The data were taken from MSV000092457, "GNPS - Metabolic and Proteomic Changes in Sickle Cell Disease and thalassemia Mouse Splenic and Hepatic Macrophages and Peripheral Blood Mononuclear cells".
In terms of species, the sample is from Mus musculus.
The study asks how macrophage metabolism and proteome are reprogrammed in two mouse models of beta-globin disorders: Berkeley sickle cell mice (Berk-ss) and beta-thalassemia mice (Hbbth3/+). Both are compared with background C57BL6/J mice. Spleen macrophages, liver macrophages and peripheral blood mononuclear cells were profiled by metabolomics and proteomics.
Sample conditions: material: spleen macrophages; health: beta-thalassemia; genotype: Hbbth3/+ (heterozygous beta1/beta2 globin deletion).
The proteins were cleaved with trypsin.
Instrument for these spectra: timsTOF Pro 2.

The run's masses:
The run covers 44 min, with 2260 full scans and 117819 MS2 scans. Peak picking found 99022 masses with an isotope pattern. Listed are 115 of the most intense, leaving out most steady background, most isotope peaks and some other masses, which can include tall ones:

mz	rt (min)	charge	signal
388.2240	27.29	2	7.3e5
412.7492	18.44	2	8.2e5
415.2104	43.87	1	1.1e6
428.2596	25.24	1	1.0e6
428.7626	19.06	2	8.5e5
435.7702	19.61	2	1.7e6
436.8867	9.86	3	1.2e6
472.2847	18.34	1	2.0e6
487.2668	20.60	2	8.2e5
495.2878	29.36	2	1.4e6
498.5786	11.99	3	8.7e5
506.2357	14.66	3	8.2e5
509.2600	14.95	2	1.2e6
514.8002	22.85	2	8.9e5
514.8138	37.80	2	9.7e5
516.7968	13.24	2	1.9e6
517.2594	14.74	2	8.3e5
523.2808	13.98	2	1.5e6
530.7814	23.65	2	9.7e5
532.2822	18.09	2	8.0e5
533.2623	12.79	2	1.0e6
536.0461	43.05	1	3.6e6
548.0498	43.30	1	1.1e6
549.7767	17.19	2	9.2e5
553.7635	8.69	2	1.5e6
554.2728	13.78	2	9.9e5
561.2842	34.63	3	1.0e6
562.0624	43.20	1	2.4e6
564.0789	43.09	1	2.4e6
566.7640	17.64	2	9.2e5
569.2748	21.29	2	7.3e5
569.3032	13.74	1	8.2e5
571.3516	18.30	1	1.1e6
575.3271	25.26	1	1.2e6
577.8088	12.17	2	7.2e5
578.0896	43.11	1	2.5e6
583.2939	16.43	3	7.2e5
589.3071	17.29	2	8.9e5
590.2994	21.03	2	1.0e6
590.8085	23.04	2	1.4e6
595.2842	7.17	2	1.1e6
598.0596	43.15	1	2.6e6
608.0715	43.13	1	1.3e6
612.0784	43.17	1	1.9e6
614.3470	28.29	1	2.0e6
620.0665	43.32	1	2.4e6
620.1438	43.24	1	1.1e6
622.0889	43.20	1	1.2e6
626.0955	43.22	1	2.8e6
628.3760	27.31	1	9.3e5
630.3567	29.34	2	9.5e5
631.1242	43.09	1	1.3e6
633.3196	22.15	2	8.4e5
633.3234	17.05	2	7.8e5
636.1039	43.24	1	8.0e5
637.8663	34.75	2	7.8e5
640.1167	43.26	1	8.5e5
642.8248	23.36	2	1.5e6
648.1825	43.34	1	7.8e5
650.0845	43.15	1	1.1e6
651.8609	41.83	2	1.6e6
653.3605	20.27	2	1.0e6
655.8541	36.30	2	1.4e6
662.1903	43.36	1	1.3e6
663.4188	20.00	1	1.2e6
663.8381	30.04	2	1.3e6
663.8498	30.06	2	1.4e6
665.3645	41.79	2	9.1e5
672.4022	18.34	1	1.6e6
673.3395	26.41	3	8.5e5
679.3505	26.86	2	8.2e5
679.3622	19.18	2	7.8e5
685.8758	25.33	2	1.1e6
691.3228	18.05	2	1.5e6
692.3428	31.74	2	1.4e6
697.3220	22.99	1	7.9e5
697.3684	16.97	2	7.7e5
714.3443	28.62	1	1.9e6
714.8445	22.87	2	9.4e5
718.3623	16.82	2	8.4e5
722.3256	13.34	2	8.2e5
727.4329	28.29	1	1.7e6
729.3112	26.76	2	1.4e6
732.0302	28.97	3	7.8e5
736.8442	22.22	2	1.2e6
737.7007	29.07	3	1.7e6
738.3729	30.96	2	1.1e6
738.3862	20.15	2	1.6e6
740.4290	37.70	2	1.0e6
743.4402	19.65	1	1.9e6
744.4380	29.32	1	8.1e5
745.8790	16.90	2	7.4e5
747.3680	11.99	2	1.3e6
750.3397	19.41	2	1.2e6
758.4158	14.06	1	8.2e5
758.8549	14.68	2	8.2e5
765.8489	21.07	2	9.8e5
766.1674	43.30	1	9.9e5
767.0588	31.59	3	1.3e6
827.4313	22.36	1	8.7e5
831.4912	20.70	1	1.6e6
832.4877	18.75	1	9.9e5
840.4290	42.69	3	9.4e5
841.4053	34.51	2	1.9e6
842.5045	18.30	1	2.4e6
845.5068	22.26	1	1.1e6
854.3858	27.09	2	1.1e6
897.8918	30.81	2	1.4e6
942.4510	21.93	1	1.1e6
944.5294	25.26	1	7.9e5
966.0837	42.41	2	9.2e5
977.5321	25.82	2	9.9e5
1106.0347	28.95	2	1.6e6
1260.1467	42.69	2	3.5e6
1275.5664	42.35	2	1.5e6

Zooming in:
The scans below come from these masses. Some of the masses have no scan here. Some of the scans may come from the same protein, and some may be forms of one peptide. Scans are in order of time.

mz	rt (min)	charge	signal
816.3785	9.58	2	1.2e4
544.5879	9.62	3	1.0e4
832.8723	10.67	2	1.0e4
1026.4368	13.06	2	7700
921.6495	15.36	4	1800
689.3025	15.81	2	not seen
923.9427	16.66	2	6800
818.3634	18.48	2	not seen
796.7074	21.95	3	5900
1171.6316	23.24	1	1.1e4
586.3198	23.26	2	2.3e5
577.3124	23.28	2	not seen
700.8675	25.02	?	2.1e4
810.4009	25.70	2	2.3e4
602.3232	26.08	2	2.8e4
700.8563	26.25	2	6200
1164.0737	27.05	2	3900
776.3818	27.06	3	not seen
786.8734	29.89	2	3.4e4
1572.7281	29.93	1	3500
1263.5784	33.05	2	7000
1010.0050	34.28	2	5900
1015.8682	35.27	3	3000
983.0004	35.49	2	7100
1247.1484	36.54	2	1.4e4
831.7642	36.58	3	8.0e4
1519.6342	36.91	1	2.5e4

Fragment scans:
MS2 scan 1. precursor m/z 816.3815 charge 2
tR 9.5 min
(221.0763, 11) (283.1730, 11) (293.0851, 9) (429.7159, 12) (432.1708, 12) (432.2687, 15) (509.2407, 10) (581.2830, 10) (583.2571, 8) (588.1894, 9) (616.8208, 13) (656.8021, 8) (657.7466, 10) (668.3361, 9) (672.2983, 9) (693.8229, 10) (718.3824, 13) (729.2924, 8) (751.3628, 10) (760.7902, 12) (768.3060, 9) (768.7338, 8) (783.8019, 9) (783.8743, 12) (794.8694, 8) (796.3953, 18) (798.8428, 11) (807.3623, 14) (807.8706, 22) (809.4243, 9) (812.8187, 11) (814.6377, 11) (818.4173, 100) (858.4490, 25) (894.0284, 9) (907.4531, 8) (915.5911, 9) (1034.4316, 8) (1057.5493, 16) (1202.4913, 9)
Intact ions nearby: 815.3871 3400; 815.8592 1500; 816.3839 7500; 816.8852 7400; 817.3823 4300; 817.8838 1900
Leading candidate: SGQSEGVEAPEETRR
Confidence in the match: 0.60
Close rivals: another sequence or form (prob. 0.40)
From: Apolipoprotein B receptor (Apobr, Q8VBT6), if the peptide is right
Fragment matches: {"y3": 432.2687, "precursor-17(2+)": 807.8706, "y7": 858.4490}

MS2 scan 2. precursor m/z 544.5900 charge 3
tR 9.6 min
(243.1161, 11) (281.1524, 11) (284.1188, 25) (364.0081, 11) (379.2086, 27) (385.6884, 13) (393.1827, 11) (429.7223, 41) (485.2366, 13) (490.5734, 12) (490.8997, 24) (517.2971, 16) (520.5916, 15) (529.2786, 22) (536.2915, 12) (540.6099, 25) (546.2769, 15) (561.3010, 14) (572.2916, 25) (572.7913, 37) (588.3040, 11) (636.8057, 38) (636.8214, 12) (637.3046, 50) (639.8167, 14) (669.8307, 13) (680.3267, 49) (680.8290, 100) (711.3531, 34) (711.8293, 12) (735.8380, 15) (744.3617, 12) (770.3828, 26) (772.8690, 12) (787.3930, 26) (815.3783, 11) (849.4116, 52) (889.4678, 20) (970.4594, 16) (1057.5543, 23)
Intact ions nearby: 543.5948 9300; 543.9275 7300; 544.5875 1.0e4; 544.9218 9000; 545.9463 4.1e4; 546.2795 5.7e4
Leading candidate: SGQSEGVEAPEETRR
Confidence in the match: 0.99
From: Apolipoprotein B receptor (Apobr, Q8VBT6)
Fragment matches: {"y6-17(2+)": 385.6884, "y7(2+)": 429.7223, "y8-18(2+)": 485.2366, "y4": 561.3010, "y10(2+)": 572.2916, "y11(2+)": 636.8057, "y11(2+) isotope": 637.3046, "y12(2+)": 680.3267, "y13-17(2+)": 735.8380, "y13(2+)": 744.3617, "y6-17": 770.3828, "y14(2+)": 772.8690, "y6": 787.3930, "y8-17": 970.4594}

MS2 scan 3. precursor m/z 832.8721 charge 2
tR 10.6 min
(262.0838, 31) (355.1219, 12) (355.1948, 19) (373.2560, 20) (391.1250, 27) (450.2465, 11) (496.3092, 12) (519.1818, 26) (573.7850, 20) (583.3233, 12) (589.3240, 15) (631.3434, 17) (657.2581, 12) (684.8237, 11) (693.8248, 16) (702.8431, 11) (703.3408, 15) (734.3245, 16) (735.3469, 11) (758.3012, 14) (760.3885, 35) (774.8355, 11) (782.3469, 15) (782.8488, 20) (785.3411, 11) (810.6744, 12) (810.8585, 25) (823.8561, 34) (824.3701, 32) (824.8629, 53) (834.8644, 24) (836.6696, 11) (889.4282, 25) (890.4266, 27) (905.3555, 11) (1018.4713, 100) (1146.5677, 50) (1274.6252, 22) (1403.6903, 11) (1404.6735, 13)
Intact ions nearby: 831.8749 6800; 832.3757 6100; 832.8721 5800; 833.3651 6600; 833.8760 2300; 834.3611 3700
Leading candidate: TC[Carbamidomethyl]EQKEEEEEVVR
Confidence in the match: 0.99
From: Apolipoprotein B receptor (Apobr, Q8VBT6)
Fragment matches: {"b2": 262.0838, "y3": 373.2560, "b3": 391.1250, "b4": 519.1818, "y9(2+)": 573.7850, "y5": 631.3434, "y11-17(2+)": 693.8248, "b6-18": 758.3012, "y6": 760.3885, "y12(2+)": 782.3469, "y12(2+) isotope": 782.8488, "precursor-18(2+)": 823.8561, "precursor-17(2+)": 824.3701, "y7": 889.4282, "y7 isotope": 890.4266, "b7": 905.3555, "y8": 1018.4713, "y9": 1146.5677, "y10": 1274.6252, "y11": 1403.6903}

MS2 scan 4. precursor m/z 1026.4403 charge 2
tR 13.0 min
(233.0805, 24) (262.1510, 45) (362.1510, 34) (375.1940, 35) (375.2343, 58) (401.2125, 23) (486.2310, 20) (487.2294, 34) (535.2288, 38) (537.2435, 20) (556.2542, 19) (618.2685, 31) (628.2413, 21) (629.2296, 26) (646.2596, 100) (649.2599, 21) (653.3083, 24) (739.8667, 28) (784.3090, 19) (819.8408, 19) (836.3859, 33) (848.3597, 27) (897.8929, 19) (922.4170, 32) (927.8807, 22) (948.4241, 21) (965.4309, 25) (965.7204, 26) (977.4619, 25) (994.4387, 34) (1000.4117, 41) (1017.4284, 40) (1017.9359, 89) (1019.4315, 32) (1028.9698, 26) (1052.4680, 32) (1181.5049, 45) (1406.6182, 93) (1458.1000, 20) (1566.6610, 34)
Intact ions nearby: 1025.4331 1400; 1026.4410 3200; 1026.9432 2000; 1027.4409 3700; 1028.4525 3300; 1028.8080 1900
Leading candidate: AQGTQC[Carbamidomethyl]PGAESEDQAM[Oxidation]LSR
Confidence in the match: 0.90
From: Apolipoprotein B receptor (Apobr, Q8VBT6)
Fragment matches: {"y2": 262.1510, "y3": 375.2343, "b5": 486.2310, "y11-17(2+)": 618.2685, "b6-18": 628.2413, "b6-17": 629.2296, "b6": 646.2596, "y7": 836.3859, "y8": 965.4309, "precursor-64(2+)": 994.4387, "b10": 1000.4117, "precursor-18(2+)": 1017.4284, "precursor-17(2+)": 1017.9359, "y9": 1052.4680, "y10": 1181.5049, "y13": 1406.6182, "y14": 1566.6610}

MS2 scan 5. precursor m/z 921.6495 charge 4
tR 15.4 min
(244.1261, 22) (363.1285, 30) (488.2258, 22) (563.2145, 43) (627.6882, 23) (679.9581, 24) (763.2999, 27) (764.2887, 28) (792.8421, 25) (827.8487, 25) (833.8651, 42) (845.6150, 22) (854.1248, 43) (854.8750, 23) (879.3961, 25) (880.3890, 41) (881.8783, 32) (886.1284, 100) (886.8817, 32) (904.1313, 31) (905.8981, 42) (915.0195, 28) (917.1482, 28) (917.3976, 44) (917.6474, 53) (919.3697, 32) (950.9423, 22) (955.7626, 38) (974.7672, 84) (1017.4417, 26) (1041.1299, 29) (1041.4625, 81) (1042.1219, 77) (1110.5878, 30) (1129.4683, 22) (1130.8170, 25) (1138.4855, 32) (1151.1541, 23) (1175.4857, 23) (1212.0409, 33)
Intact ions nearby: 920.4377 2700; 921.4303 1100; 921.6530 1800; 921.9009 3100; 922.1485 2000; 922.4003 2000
Leading candidate: AAESGM[Oxidation]AEGVESQPTWHSEPGGNAGTEGQHVTEDSK
Confidence in the match: 0.60
Close rivals: another sequence or form (prob. 0.40)
From: Apolipoprotein B receptor (Apobr, Q8VBT6), if the peptide is right
Fragment matches: {"a3": 244.1261, "b6": 563.2145, "b8": 763.2999, "y17-17(2+)": 833.8651, "y25(3+)": 879.3961, "y34(4+)": 886.1284, "precursor-18(4+)": 917.1482, "precursor-17(4+)": 917.3976, "precursor-17(4+) isotope": 917.6474, "b10": 919.3697, "y29(3+)": 1017.4417, "y30(3+)": 1041.1299, "y30(3+) isotope": 1041.4625}

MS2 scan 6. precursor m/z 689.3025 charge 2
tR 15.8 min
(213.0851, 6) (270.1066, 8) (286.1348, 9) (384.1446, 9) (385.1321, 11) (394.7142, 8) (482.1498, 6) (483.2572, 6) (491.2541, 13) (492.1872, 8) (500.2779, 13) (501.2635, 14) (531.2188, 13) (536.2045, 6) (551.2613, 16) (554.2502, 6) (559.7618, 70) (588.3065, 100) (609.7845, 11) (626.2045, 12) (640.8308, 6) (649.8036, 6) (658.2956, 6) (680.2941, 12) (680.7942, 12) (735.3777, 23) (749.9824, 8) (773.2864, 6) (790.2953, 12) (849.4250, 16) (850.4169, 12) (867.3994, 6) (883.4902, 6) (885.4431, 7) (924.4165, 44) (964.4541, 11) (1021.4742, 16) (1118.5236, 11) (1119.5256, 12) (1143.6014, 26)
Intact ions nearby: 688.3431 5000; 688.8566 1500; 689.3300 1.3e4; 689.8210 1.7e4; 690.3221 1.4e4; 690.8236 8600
Leading candidate: GSDPGDNFPGTTGR
Confidence in the match: 0.99
From: Apolipoprotein B receptor (Apobr, Q8VBT6)
Fragment matches: {"internal DP": 213.0851, "internal DPG": 270.1066, "internal DPGD": 385.1321, "y5": 491.2541, "internal PGDNF": 531.2188, "y11-17(2+)": 551.2613, "y11(2+)": 559.7618, "y6": 588.3065, "b7-17": 626.2045, "precursor-18(2+)": 680.2941, "precursor-17(2+)": 680.7942, "y7": 735.3777, "b8-17": 773.2864, "b8": 790.2953, "y8": 849.4250, "y9": 964.4541, "y10": 1021.4742, "y11": 1118.5236, "y11 isotope": 1119.5256}

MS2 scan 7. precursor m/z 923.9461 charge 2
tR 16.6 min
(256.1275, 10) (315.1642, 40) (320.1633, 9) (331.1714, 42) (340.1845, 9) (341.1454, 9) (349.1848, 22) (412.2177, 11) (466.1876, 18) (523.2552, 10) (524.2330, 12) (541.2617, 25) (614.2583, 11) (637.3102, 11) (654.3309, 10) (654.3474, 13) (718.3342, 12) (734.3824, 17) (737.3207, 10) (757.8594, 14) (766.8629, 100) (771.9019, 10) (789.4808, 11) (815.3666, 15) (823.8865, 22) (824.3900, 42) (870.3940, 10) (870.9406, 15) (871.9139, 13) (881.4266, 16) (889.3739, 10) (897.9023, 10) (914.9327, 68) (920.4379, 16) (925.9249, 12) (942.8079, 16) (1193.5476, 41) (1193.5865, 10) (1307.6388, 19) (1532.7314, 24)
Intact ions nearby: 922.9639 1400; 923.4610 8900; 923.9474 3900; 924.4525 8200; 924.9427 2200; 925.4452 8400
Leading candidate: no peptide assigned

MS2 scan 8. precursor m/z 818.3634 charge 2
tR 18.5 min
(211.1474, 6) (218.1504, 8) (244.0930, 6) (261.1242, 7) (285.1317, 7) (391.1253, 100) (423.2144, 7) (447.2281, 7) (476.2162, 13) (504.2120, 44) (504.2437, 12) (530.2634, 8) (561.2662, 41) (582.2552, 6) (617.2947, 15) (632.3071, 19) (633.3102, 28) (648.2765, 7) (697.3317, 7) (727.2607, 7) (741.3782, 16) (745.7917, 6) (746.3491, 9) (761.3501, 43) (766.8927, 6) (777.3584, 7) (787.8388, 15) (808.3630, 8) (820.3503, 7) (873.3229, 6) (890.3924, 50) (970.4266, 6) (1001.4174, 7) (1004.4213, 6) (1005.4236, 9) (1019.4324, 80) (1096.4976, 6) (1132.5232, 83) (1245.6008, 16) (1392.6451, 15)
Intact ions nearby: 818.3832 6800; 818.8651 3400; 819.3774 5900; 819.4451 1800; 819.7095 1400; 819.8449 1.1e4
Leading candidate: DQM[Oxidation]LLEEEAGGGQSR
Confidence in the match: 0.99
From: Apolipoprotein B receptor (Apobr, Q8VBT6)
Fragment matches: {"b2": 244.0930, "internal M[Oxidation]L": 261.1242, "b3": 391.1253, "y4": 447.2281, "a4": 476.2162, "b4": 504.2120, "y5": 504.2437, "y6": 561.2662, "b5": 617.2947, "y7": 632.3071, "y8": 761.3501, "y9": 890.3924, "y10-18": 1001.4174, "b8": 1004.4213, "y10": 1019.4324, "y11": 1132.5232, "y12": 1245.6008, "y13": 1392.6451}

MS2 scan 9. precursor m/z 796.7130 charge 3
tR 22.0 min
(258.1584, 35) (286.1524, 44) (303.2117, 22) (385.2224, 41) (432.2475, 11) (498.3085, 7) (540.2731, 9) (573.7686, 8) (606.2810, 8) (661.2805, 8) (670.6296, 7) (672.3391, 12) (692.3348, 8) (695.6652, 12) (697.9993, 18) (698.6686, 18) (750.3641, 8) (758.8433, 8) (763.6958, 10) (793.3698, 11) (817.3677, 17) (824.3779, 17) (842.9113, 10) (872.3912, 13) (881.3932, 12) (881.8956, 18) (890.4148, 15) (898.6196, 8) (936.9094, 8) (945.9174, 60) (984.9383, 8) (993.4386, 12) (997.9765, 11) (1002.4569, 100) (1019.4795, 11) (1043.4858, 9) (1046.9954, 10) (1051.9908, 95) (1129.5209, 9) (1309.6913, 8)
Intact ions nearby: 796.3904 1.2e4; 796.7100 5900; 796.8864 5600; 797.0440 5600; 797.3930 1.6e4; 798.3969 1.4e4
Leading candidate: VWVLEEADKGDQQDEVDEKR
Confidence in the match: 0.90
From: Apolipoprotein B receptor (Apobr, Q8VBT6)
Fragment matches: {"a2": 258.1584, "b2": 286.1524, "y2": 303.2117, "b3": 385.2224, "b4": 498.3085, "y9(2+)": 573.7686, "y15-18(2+)": 872.3912, "y15(2+)": 881.3932, "y15(2+) isotope": 881.8956, "y7": 890.4148, "y16-18(2+)": 936.9094, "y16(2+)": 945.9174, "y17-18(2+)": 993.4386, "y17(2+)": 1002.4569, "y18(2+)": 1051.9908, "y9-17": 1129.5209}

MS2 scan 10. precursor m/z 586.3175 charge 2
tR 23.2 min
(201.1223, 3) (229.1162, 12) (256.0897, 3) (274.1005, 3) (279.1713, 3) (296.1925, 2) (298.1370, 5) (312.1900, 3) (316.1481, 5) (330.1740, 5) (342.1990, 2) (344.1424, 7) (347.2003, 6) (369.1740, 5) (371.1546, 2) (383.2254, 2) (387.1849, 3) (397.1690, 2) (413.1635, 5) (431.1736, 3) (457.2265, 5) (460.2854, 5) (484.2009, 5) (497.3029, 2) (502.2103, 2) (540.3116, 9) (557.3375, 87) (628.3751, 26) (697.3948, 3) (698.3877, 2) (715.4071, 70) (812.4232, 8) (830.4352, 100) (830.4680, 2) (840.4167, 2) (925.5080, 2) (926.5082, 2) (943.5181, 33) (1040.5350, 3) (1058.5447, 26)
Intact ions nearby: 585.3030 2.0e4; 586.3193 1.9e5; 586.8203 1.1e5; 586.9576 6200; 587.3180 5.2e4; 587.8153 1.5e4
Leading candidate: LDIDSAPITAR
Confidence in the match: 0.99
From: Pyruvate kinase PKM (Pkm, P52480)
Fragment matches: {"a2": 201.1223, "b2": 229.1162, "internal DSA-18": 256.0897, "internal DSA": 274.1005, "y5(2+)": 279.1713, "internal IDS-18": 298.1370, "internal PIT": 312.1900, "internal IDS": 316.1481, "y3-17": 330.1740, "b3": 342.1990, "internal DID": 344.1424, "y3": 347.2003, "internal DSAP": 371.1546, "internal APIT": 383.2254, "internal IDSA": 387.1849, "internal DIDS": 431.1736, "b4": 457.2265, "y4": 460.2854, "y5-17": 540.3116, "y5": 557.3375, "y6": 628.3751, "y7-18": 697.3948, "y7-17": 698.3877, "y7": 715.4071, "y8-18": 812.4232, "y8": 830.4352, "y9-18": 925.5080, "y9": 943.5181, "y10-18": 1040.5350, "y10": 1058.5447}

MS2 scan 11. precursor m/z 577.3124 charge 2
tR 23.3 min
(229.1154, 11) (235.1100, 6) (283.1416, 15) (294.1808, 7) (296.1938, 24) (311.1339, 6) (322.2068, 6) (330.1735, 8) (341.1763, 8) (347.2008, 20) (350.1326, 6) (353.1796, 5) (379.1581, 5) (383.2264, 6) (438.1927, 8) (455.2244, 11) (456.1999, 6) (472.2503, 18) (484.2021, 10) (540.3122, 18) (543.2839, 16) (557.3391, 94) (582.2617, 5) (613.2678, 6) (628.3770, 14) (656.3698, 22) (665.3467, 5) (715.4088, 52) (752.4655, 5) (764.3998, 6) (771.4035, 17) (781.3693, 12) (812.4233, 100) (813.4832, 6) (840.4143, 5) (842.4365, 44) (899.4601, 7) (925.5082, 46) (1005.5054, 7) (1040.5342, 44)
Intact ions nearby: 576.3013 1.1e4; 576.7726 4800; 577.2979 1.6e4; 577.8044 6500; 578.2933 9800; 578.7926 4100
Relative to scan 10, the neutral mass is about 18.01 Da lighter. The peaks in common include that scan's b2, y3, y5, y6 and y7. Shifted by that mass: that scan's y8 to 812.4233, y9 to 925.5082, y10 to 1040.5342.
Leading candidate: LDID[Dehydrated]SAPITAR
Confidence in the match: 0.90
From: Pyruvate kinase PKM (Pkm, P52480)
Fragment matches: {"b2": 229.1154, "y3-17": 330.1735, "y3": 347.2008, "internal APIT": 383.2264, "y5-17": 540.3122, "y5": 557.3391, "y6": 628.3770, "y7": 715.4088, "y8": 812.4233, "y9": 925.5082, "y10": 1040.5342}

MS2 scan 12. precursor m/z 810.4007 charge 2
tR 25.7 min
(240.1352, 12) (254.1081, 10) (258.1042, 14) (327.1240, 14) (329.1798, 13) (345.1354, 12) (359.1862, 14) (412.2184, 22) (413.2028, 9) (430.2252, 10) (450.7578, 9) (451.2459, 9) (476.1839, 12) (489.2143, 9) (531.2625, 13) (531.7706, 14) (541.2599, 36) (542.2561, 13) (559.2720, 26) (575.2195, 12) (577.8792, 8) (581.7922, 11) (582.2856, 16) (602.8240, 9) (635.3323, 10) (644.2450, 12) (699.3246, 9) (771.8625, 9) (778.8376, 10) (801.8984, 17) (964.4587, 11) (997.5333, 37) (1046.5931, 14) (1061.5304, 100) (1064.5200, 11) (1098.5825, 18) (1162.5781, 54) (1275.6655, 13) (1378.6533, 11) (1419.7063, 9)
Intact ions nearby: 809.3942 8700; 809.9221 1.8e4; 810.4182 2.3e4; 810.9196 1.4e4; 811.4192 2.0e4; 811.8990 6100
Leading candidate: AEGSITPM[Oxidation]ETEGLLR
Confidence in the match: 0.90
From: Apolipoprotein B receptor (Apobr, Q8VBT6)
Fragment matches: {"b3": 258.1042, "b4-18": 327.1240, "b4": 345.1354, "y9(2+)": 531.2625, "b6-18": 541.2599, "b6": 559.2720, "y10(2+)": 581.7922, "precursor-17(2+)": 801.8984, "y8": 964.4587, "y9-64": 997.5333, "y9": 1061.5304, "y10-64": 1098.5825, "y10": 1162.5781, "y11": 1275.6655, "y13": 1419.7063}

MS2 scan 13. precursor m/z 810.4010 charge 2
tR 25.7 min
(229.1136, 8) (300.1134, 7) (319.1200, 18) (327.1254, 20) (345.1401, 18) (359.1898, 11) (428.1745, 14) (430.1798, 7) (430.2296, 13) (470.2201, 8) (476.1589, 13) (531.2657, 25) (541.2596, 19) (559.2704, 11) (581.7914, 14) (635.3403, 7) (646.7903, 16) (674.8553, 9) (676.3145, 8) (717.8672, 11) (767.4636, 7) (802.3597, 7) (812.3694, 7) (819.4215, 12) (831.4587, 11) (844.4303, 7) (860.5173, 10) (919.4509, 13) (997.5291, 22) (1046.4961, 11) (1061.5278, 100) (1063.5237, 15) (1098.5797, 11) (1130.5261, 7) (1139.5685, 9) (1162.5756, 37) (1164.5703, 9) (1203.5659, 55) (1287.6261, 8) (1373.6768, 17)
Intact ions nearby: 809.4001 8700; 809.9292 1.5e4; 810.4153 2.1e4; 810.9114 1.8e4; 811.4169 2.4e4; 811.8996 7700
Same precursor as scan 12 and at about the same time. Recurring here: that scan's b4, b6, y9, y9(2+), y10 and y10(2+).
Leading candidate: AEGSITPM[Oxidation]ETEGLLR
Confidence in the match: 0.60
Close rivals: another sequence or form (prob. 0.40)
From: Apolipoprotein B receptor (Apobr, Q8VBT6), if the peptide is right
Fragment matches: {"b4-18": 327.1254, "b4": 345.1401, "internal GSIT": 359.1898, "y9(2+)": 531.2657, "b6-18": 541.2596, "b6": 559.2704, "y10(2+)": 581.7914, "y9-64": 997.5291, "y9": 1061.5278, "y10-64": 1098.5797, "y10": 1162.5756}

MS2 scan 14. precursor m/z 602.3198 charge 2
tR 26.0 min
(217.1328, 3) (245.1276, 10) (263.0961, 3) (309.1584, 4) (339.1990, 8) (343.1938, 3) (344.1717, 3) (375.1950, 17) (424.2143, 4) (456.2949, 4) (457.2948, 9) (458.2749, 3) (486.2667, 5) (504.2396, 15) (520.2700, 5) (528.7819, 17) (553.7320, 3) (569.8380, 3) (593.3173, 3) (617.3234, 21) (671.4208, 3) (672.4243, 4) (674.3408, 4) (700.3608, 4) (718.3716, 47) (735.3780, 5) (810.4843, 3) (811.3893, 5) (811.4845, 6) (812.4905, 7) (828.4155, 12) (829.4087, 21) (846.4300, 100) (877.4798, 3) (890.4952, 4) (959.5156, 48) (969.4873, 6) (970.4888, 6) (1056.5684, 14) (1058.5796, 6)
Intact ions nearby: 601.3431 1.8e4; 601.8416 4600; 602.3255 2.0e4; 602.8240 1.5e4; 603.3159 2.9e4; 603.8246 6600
Leading candidate: FPIQTLEAER
Confidence in the match: 0.99
From: Apolipoprotein B receptor (Apobr, Q8VBT6)
Fragment matches: {"a2": 217.1328, "b2": 245.1276, "internal PIQ": 339.1990, "internal IQT": 343.1938, "y3": 375.1950, "a4": 458.2749, "b4": 486.2667, "y4": 504.2396, "y9-17(2+)": 520.2700, "y9(2+)": 528.7819, "precursor-18(2+)": 593.3173, "y5": 617.3234, "y6-18": 700.3608, "y6": 718.3716, "y7-18": 828.4155, "y7-17": 829.4087, "y7": 846.4300, "y8": 959.5156, "y9": 1056.5684}

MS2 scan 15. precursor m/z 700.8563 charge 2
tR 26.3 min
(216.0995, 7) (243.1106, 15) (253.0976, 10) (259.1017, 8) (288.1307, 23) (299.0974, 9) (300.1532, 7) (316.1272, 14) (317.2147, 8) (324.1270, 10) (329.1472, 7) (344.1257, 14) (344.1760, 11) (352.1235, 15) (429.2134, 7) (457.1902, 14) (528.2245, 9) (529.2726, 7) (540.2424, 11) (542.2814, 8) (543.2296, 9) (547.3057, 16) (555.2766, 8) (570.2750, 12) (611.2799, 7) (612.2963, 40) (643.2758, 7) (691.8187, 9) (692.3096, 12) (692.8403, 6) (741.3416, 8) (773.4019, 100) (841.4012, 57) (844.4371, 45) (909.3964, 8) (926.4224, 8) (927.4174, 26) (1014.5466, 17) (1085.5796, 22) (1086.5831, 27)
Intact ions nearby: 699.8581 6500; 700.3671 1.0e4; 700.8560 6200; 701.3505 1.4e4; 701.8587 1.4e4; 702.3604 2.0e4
Leading candidate: WEAGLAPETELGK
Confidence in the match: 0.99
From: Apolipoprotein B receptor (Apobr, Q8VBT6)
Fragment matches: {"a2": 288.1307, "internal ELG": 300.1532, "b2": 316.1272, "y3": 317.2147, "internal PETE": 457.1902, "y5": 547.3057, "internal PETEL": 570.2750, "y7": 773.4019, "y8": 844.4371, "y10": 1014.5466, "y11": 1085.5796, "y11 isotope": 1086.5831}

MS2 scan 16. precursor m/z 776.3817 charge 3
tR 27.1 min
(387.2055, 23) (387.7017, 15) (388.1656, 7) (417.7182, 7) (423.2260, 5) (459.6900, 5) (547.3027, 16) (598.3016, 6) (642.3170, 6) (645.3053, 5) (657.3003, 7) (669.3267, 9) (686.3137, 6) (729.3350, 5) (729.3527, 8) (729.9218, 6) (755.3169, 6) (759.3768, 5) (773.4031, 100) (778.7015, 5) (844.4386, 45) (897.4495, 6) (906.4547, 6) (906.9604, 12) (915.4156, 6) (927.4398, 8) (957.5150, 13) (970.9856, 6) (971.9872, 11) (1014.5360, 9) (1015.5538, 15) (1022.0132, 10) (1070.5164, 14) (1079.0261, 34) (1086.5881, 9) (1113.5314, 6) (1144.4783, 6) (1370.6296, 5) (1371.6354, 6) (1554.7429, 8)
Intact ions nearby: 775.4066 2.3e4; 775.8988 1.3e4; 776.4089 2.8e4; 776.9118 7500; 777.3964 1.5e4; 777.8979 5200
Compared with scan 15, the neutral mass is about 926.43 Da heavier. The peaks in common include scan 15's y5, y7, y8 and y10.
Leading candidate: AVDTEEGPKWEAGLAPETELGK
Confidence in the match: 0.90
From: Apolipoprotein B receptor (Apobr, Q8VBT6)
Fragment matches: {"y7(2+)": 387.2055, "y5": 547.3027, "b12(2+)": 657.3003, "y7": 773.4031, "y8": 844.4386, "y17-18(2+)": 897.4495, "y17(2+)": 906.4547, "y17(2+) isotope": 906.9604, "b9": 927.4398, "y9": 957.5150, "y18(2+)": 970.9856, "y10": 1014.5360, "y20-17(2+)": 1070.5164, "y20(2+)": 1079.0261, "b10": 1113.5314, "b13": 1370.6296, "b13 isotope": 1371.6354, "b15": 1554.7429}

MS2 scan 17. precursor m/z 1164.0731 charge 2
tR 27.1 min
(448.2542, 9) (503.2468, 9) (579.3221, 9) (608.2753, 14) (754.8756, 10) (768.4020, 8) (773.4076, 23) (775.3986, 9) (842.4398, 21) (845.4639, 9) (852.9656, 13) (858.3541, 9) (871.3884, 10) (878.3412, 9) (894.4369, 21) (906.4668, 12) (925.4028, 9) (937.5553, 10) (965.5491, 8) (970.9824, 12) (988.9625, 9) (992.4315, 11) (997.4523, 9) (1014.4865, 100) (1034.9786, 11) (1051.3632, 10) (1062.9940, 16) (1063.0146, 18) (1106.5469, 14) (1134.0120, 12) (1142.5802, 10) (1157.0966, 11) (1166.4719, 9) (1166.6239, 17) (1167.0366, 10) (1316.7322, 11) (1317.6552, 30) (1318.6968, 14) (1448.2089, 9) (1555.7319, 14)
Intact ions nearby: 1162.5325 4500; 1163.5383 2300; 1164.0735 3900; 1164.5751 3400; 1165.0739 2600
Same neutral mass as scan 16, in a different charge state and at about the same time. Recurring here: that scan's y7, y17(2+) and y18(2+).
Leading candidate: AVDTEEGPKWEAGLAPETELGK
Confidence in the match: 0.60
Close rivals: another sequence or form (prob. 0.40)
From: Apolipoprotein B receptor (Apobr, Q8VBT6), if the peptide is right
Fragment matches: {"y7": 773.4076, "y17(2+)": 906.4668, "y18(2+)": 970.9824, "b19-17(2+)": 997.4523}

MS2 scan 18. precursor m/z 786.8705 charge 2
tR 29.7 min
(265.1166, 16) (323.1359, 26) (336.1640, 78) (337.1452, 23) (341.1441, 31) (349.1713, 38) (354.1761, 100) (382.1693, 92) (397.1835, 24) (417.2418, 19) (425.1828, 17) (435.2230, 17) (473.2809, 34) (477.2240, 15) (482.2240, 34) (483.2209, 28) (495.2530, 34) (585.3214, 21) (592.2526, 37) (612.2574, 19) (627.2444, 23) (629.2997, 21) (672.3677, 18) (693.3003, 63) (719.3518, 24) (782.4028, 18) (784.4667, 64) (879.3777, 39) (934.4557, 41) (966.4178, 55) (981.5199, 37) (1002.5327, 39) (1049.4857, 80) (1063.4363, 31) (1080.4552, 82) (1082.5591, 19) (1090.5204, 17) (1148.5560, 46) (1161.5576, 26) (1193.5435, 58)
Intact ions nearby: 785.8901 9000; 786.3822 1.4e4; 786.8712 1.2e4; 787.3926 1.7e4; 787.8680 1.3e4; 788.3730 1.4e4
Leading candidate: [Gln->pyro-Glu]-QTQAAEELGEVTEGK
Confidence in the match: 0.90
From: Apolipoprotein B receptor (Apobr, Q8VBT6)
Fragment matches: {"b3-18": 323.1359, "b3": 341.1441, "b5": 483.2209, "b6": 612.2574, "y7": 719.3518, "y10": 1090.5204, "y11": 1161.5576}

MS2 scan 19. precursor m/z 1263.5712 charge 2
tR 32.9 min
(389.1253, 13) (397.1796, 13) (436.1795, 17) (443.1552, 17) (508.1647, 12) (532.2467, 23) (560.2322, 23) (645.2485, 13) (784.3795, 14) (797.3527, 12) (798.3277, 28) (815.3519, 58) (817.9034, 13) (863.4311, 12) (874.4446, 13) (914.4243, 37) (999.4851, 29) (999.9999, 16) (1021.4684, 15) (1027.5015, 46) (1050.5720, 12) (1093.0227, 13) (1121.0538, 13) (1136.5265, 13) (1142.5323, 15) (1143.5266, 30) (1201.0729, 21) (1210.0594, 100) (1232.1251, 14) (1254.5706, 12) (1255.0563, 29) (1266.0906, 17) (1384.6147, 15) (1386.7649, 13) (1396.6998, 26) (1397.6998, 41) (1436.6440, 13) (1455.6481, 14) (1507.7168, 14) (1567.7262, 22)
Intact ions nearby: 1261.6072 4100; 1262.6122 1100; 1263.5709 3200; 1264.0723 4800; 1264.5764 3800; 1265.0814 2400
Leading candidate: no reliable match

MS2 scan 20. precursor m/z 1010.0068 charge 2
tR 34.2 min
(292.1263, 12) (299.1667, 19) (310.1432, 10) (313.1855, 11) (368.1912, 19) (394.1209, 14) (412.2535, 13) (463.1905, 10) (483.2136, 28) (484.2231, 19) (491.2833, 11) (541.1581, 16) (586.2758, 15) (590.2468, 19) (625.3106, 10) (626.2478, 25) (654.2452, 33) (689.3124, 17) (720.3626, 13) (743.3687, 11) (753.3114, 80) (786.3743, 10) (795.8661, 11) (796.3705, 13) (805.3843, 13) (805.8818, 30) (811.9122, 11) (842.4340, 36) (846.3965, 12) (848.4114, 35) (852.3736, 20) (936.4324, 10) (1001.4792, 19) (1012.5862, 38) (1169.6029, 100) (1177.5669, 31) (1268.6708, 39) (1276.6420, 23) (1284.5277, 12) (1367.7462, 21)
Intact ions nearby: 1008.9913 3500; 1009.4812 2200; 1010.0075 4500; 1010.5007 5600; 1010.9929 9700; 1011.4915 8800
Leading candidate: [Glu->pyro-Glu]-EKGADFLVTEVENGGSLGSK
Confidence in the match: 0.30
Close rivals: another sequence or form (prob. 0.70)
From: Pyruvate kinase PKM (Pkm, P52480), if the peptide is right
Fragment matches: {"b4": 368.1912, "b5": 483.2136, "y5": 491.2833, "b7": 743.3687, "b8": 842.4340, "y9": 848.4114, "precursor-17(2+)": 1001.4792, "y12": 1177.5669, "y13": 1276.6420}

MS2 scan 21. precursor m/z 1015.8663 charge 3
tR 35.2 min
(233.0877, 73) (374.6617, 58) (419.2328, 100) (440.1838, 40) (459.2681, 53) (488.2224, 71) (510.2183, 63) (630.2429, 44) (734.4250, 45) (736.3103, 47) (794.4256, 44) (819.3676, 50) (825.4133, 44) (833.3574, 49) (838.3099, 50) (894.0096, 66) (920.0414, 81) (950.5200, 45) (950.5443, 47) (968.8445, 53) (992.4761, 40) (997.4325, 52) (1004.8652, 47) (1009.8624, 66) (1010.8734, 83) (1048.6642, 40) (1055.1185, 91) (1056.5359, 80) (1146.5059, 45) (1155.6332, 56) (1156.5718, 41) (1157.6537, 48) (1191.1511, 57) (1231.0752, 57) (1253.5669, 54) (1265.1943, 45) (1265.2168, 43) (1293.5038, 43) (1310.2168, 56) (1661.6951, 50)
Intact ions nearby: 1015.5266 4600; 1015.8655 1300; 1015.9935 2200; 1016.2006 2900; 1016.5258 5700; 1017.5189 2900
Leading candidate: EATESFASDPILYRPVAVALDTKGPEIR
Confidence in the match: 0.60
Close rivals: another sequence or form (prob. 0.40)
From: Pyruvate kinase PKM (Pkm, P52480), if the peptide is right
Fragment matches: {"b7": 736.3103, "precursor-18(3+)": 1009.8624, "y21(2+)": 1155.6332, "y22(2+)": 1191.1511}

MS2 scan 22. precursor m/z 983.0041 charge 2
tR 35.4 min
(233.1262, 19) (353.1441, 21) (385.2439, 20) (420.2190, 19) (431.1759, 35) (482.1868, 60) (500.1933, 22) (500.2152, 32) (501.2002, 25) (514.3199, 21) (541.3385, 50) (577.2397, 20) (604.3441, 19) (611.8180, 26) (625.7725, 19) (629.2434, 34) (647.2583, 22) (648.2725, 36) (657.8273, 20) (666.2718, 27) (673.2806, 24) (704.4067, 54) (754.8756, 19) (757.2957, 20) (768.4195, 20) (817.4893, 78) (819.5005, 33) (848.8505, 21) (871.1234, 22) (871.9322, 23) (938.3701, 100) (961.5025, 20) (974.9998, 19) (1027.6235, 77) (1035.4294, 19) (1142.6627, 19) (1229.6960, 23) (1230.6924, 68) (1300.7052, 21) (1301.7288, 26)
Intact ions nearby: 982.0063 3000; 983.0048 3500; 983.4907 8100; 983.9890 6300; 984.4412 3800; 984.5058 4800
Leading candidate: EATESFASDPILYRPVAV
Confidence in the match: 0.99
From: Pyruvate kinase PKM (Pkm, P52480)
Fragment matches: {"y4": 385.2439, "b4": 431.1759, "b5-18": 500.1933, "y9(2+)": 514.3199, "y5": 541.3385, "b6-18": 647.2583, "y6": 704.4067, "y7": 817.4893, "b9": 938.3701, "y9": 1027.6235, "b10": 1035.4294, "y10": 1142.6627, "y11": 1229.6960, "y12": 1300.7052}

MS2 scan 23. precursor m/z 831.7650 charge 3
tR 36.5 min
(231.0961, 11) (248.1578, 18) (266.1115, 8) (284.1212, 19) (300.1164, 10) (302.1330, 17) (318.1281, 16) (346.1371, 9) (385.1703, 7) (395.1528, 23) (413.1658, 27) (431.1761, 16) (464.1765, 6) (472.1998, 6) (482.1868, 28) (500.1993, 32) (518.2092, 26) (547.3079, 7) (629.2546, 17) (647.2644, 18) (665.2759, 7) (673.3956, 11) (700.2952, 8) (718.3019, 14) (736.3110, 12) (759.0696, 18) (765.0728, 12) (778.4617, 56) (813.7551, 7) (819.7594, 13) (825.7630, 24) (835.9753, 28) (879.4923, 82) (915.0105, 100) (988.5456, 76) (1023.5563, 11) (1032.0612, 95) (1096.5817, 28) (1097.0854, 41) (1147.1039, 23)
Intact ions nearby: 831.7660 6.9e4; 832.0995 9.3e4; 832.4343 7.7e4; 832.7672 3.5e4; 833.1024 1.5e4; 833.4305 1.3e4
Leading candidate: EATESFASDPILYRPVAVALDTK
Confidence in the match: 0.99
From: Pyruvate kinase PKM (Pkm, P52480)
Fragment matches: {"internal TE": 231.0961, "y2": 248.1578, "b3-18": 284.1212, "internal SDP": 300.1164, "b3": 302.1330, "internal TES": 318.1281, "b4-18": 413.1658, "b4": 431.1761, "b5-18": 500.1993, "b5": 518.2092, "y5": 547.3079, "b6-18": 647.2644, "b6": 665.2759, "y12(2+)": 673.3956, "b7-18": 718.3019, "b7": 736.3110, "y21(3+)": 765.0728, "y14(2+)": 778.4617, "precursor-18(3+)": 825.7630, "y15(2+)": 835.9753, "y16(2+)": 879.4923, "y17(2+)": 915.0105, "y18(2+)": 988.5456, "y19-17(2+)": 1023.5563, "y19(2+)": 1032.0612, "y20(2+)": 1096.5817, "y20(2+) isotope": 1097.0854, "y21(2+)": 1147.1039}

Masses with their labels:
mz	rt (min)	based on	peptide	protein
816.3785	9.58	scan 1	SGQSEGVEAPEETRR (uncertain)	Apobr, if the peptide is right
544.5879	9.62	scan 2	SGQSEGVEAPEETRR	Apobr
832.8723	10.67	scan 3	TC[Carbamidomethyl]EQKEEEEEVVR	Apobr
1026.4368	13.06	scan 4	AQGTQC[Carbamidomethyl]PGAESEDQAM[Oxidation]LSR	Apobr
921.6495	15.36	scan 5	AAESGM[Oxidation]AEGVESQPTWHSEPGGNAGTEGQHVTEDSK (uncertain)	Apobr, if the peptide is right
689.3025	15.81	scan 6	GSDPGDNFPGTTGR	Apobr
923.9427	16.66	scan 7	unassigned	-
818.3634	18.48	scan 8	DQM[Oxidation]LLEEEAGGGQSR	Apobr
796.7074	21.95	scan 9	VWVLEEADKGDQQDEVDEKR	Apobr
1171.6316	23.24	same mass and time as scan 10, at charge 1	LDIDSAPITAR	Pkm
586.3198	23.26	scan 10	LDIDSAPITAR	Pkm
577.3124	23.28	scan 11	LDID[Dehydrated]SAPITAR	Pkm
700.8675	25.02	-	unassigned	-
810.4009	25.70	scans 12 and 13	AEGSITPM[Oxidation]ETEGLLR	Apobr
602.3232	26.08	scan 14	FPIQTLEAER	Apobr
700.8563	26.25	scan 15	WEAGLAPETELGK	Apobr
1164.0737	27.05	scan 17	AVDTEEGPKWEAGLAPETELGK (uncertain)	Apobr, if the peptide is right
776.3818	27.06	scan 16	AVDTEEGPKWEAGLAPETELGK	Apobr
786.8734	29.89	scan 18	[Gln->pyro-Glu]-QTQAAEELGEVTEGK	Apobr
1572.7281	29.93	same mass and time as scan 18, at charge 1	[Gln->pyro-Glu]-QTQAAEELGEVTEGK	Apobr
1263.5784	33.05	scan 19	unassigned	-
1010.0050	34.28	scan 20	[Glu->pyro-Glu]-EKGADFLVTEVENGGSLGSK (only a guess)	Pkm, if the peptide is right
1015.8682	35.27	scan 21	EATESFASDPILYRPVAVALDTKGPEIR (uncertain)	Pkm, if the peptide is right
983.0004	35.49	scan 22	EATESFASDPILYRPVAV	Pkm
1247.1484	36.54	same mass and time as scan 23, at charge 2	EATESFASDPILYRPVAVALDTK	Pkm
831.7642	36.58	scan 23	EATESFASDPILYRPVAVALDTK	Pkm
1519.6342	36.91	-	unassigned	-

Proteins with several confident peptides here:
- Scans 2, 3, 4, 6, 8, 9, 12, 14, 15, 16 and 18: 11 peptides of Apolipoprotein B receptor (Apobr, Q8VBT6). These scans cover residues 40-54, 69-83, 166-178, 253-271, 293-326, 332-341, 645-666 and 746-775 of its 942 residues. Scans 1, 5, 13 and 17 may belong here too.
- Scans 10, 11, 22 and 23: 3 peptides of Pyruvate kinase PKM (Pkm, P52480). These scans cover residues 33-43 and 93-115 of its 531 residues. Scans 20 and 21 may belong here too.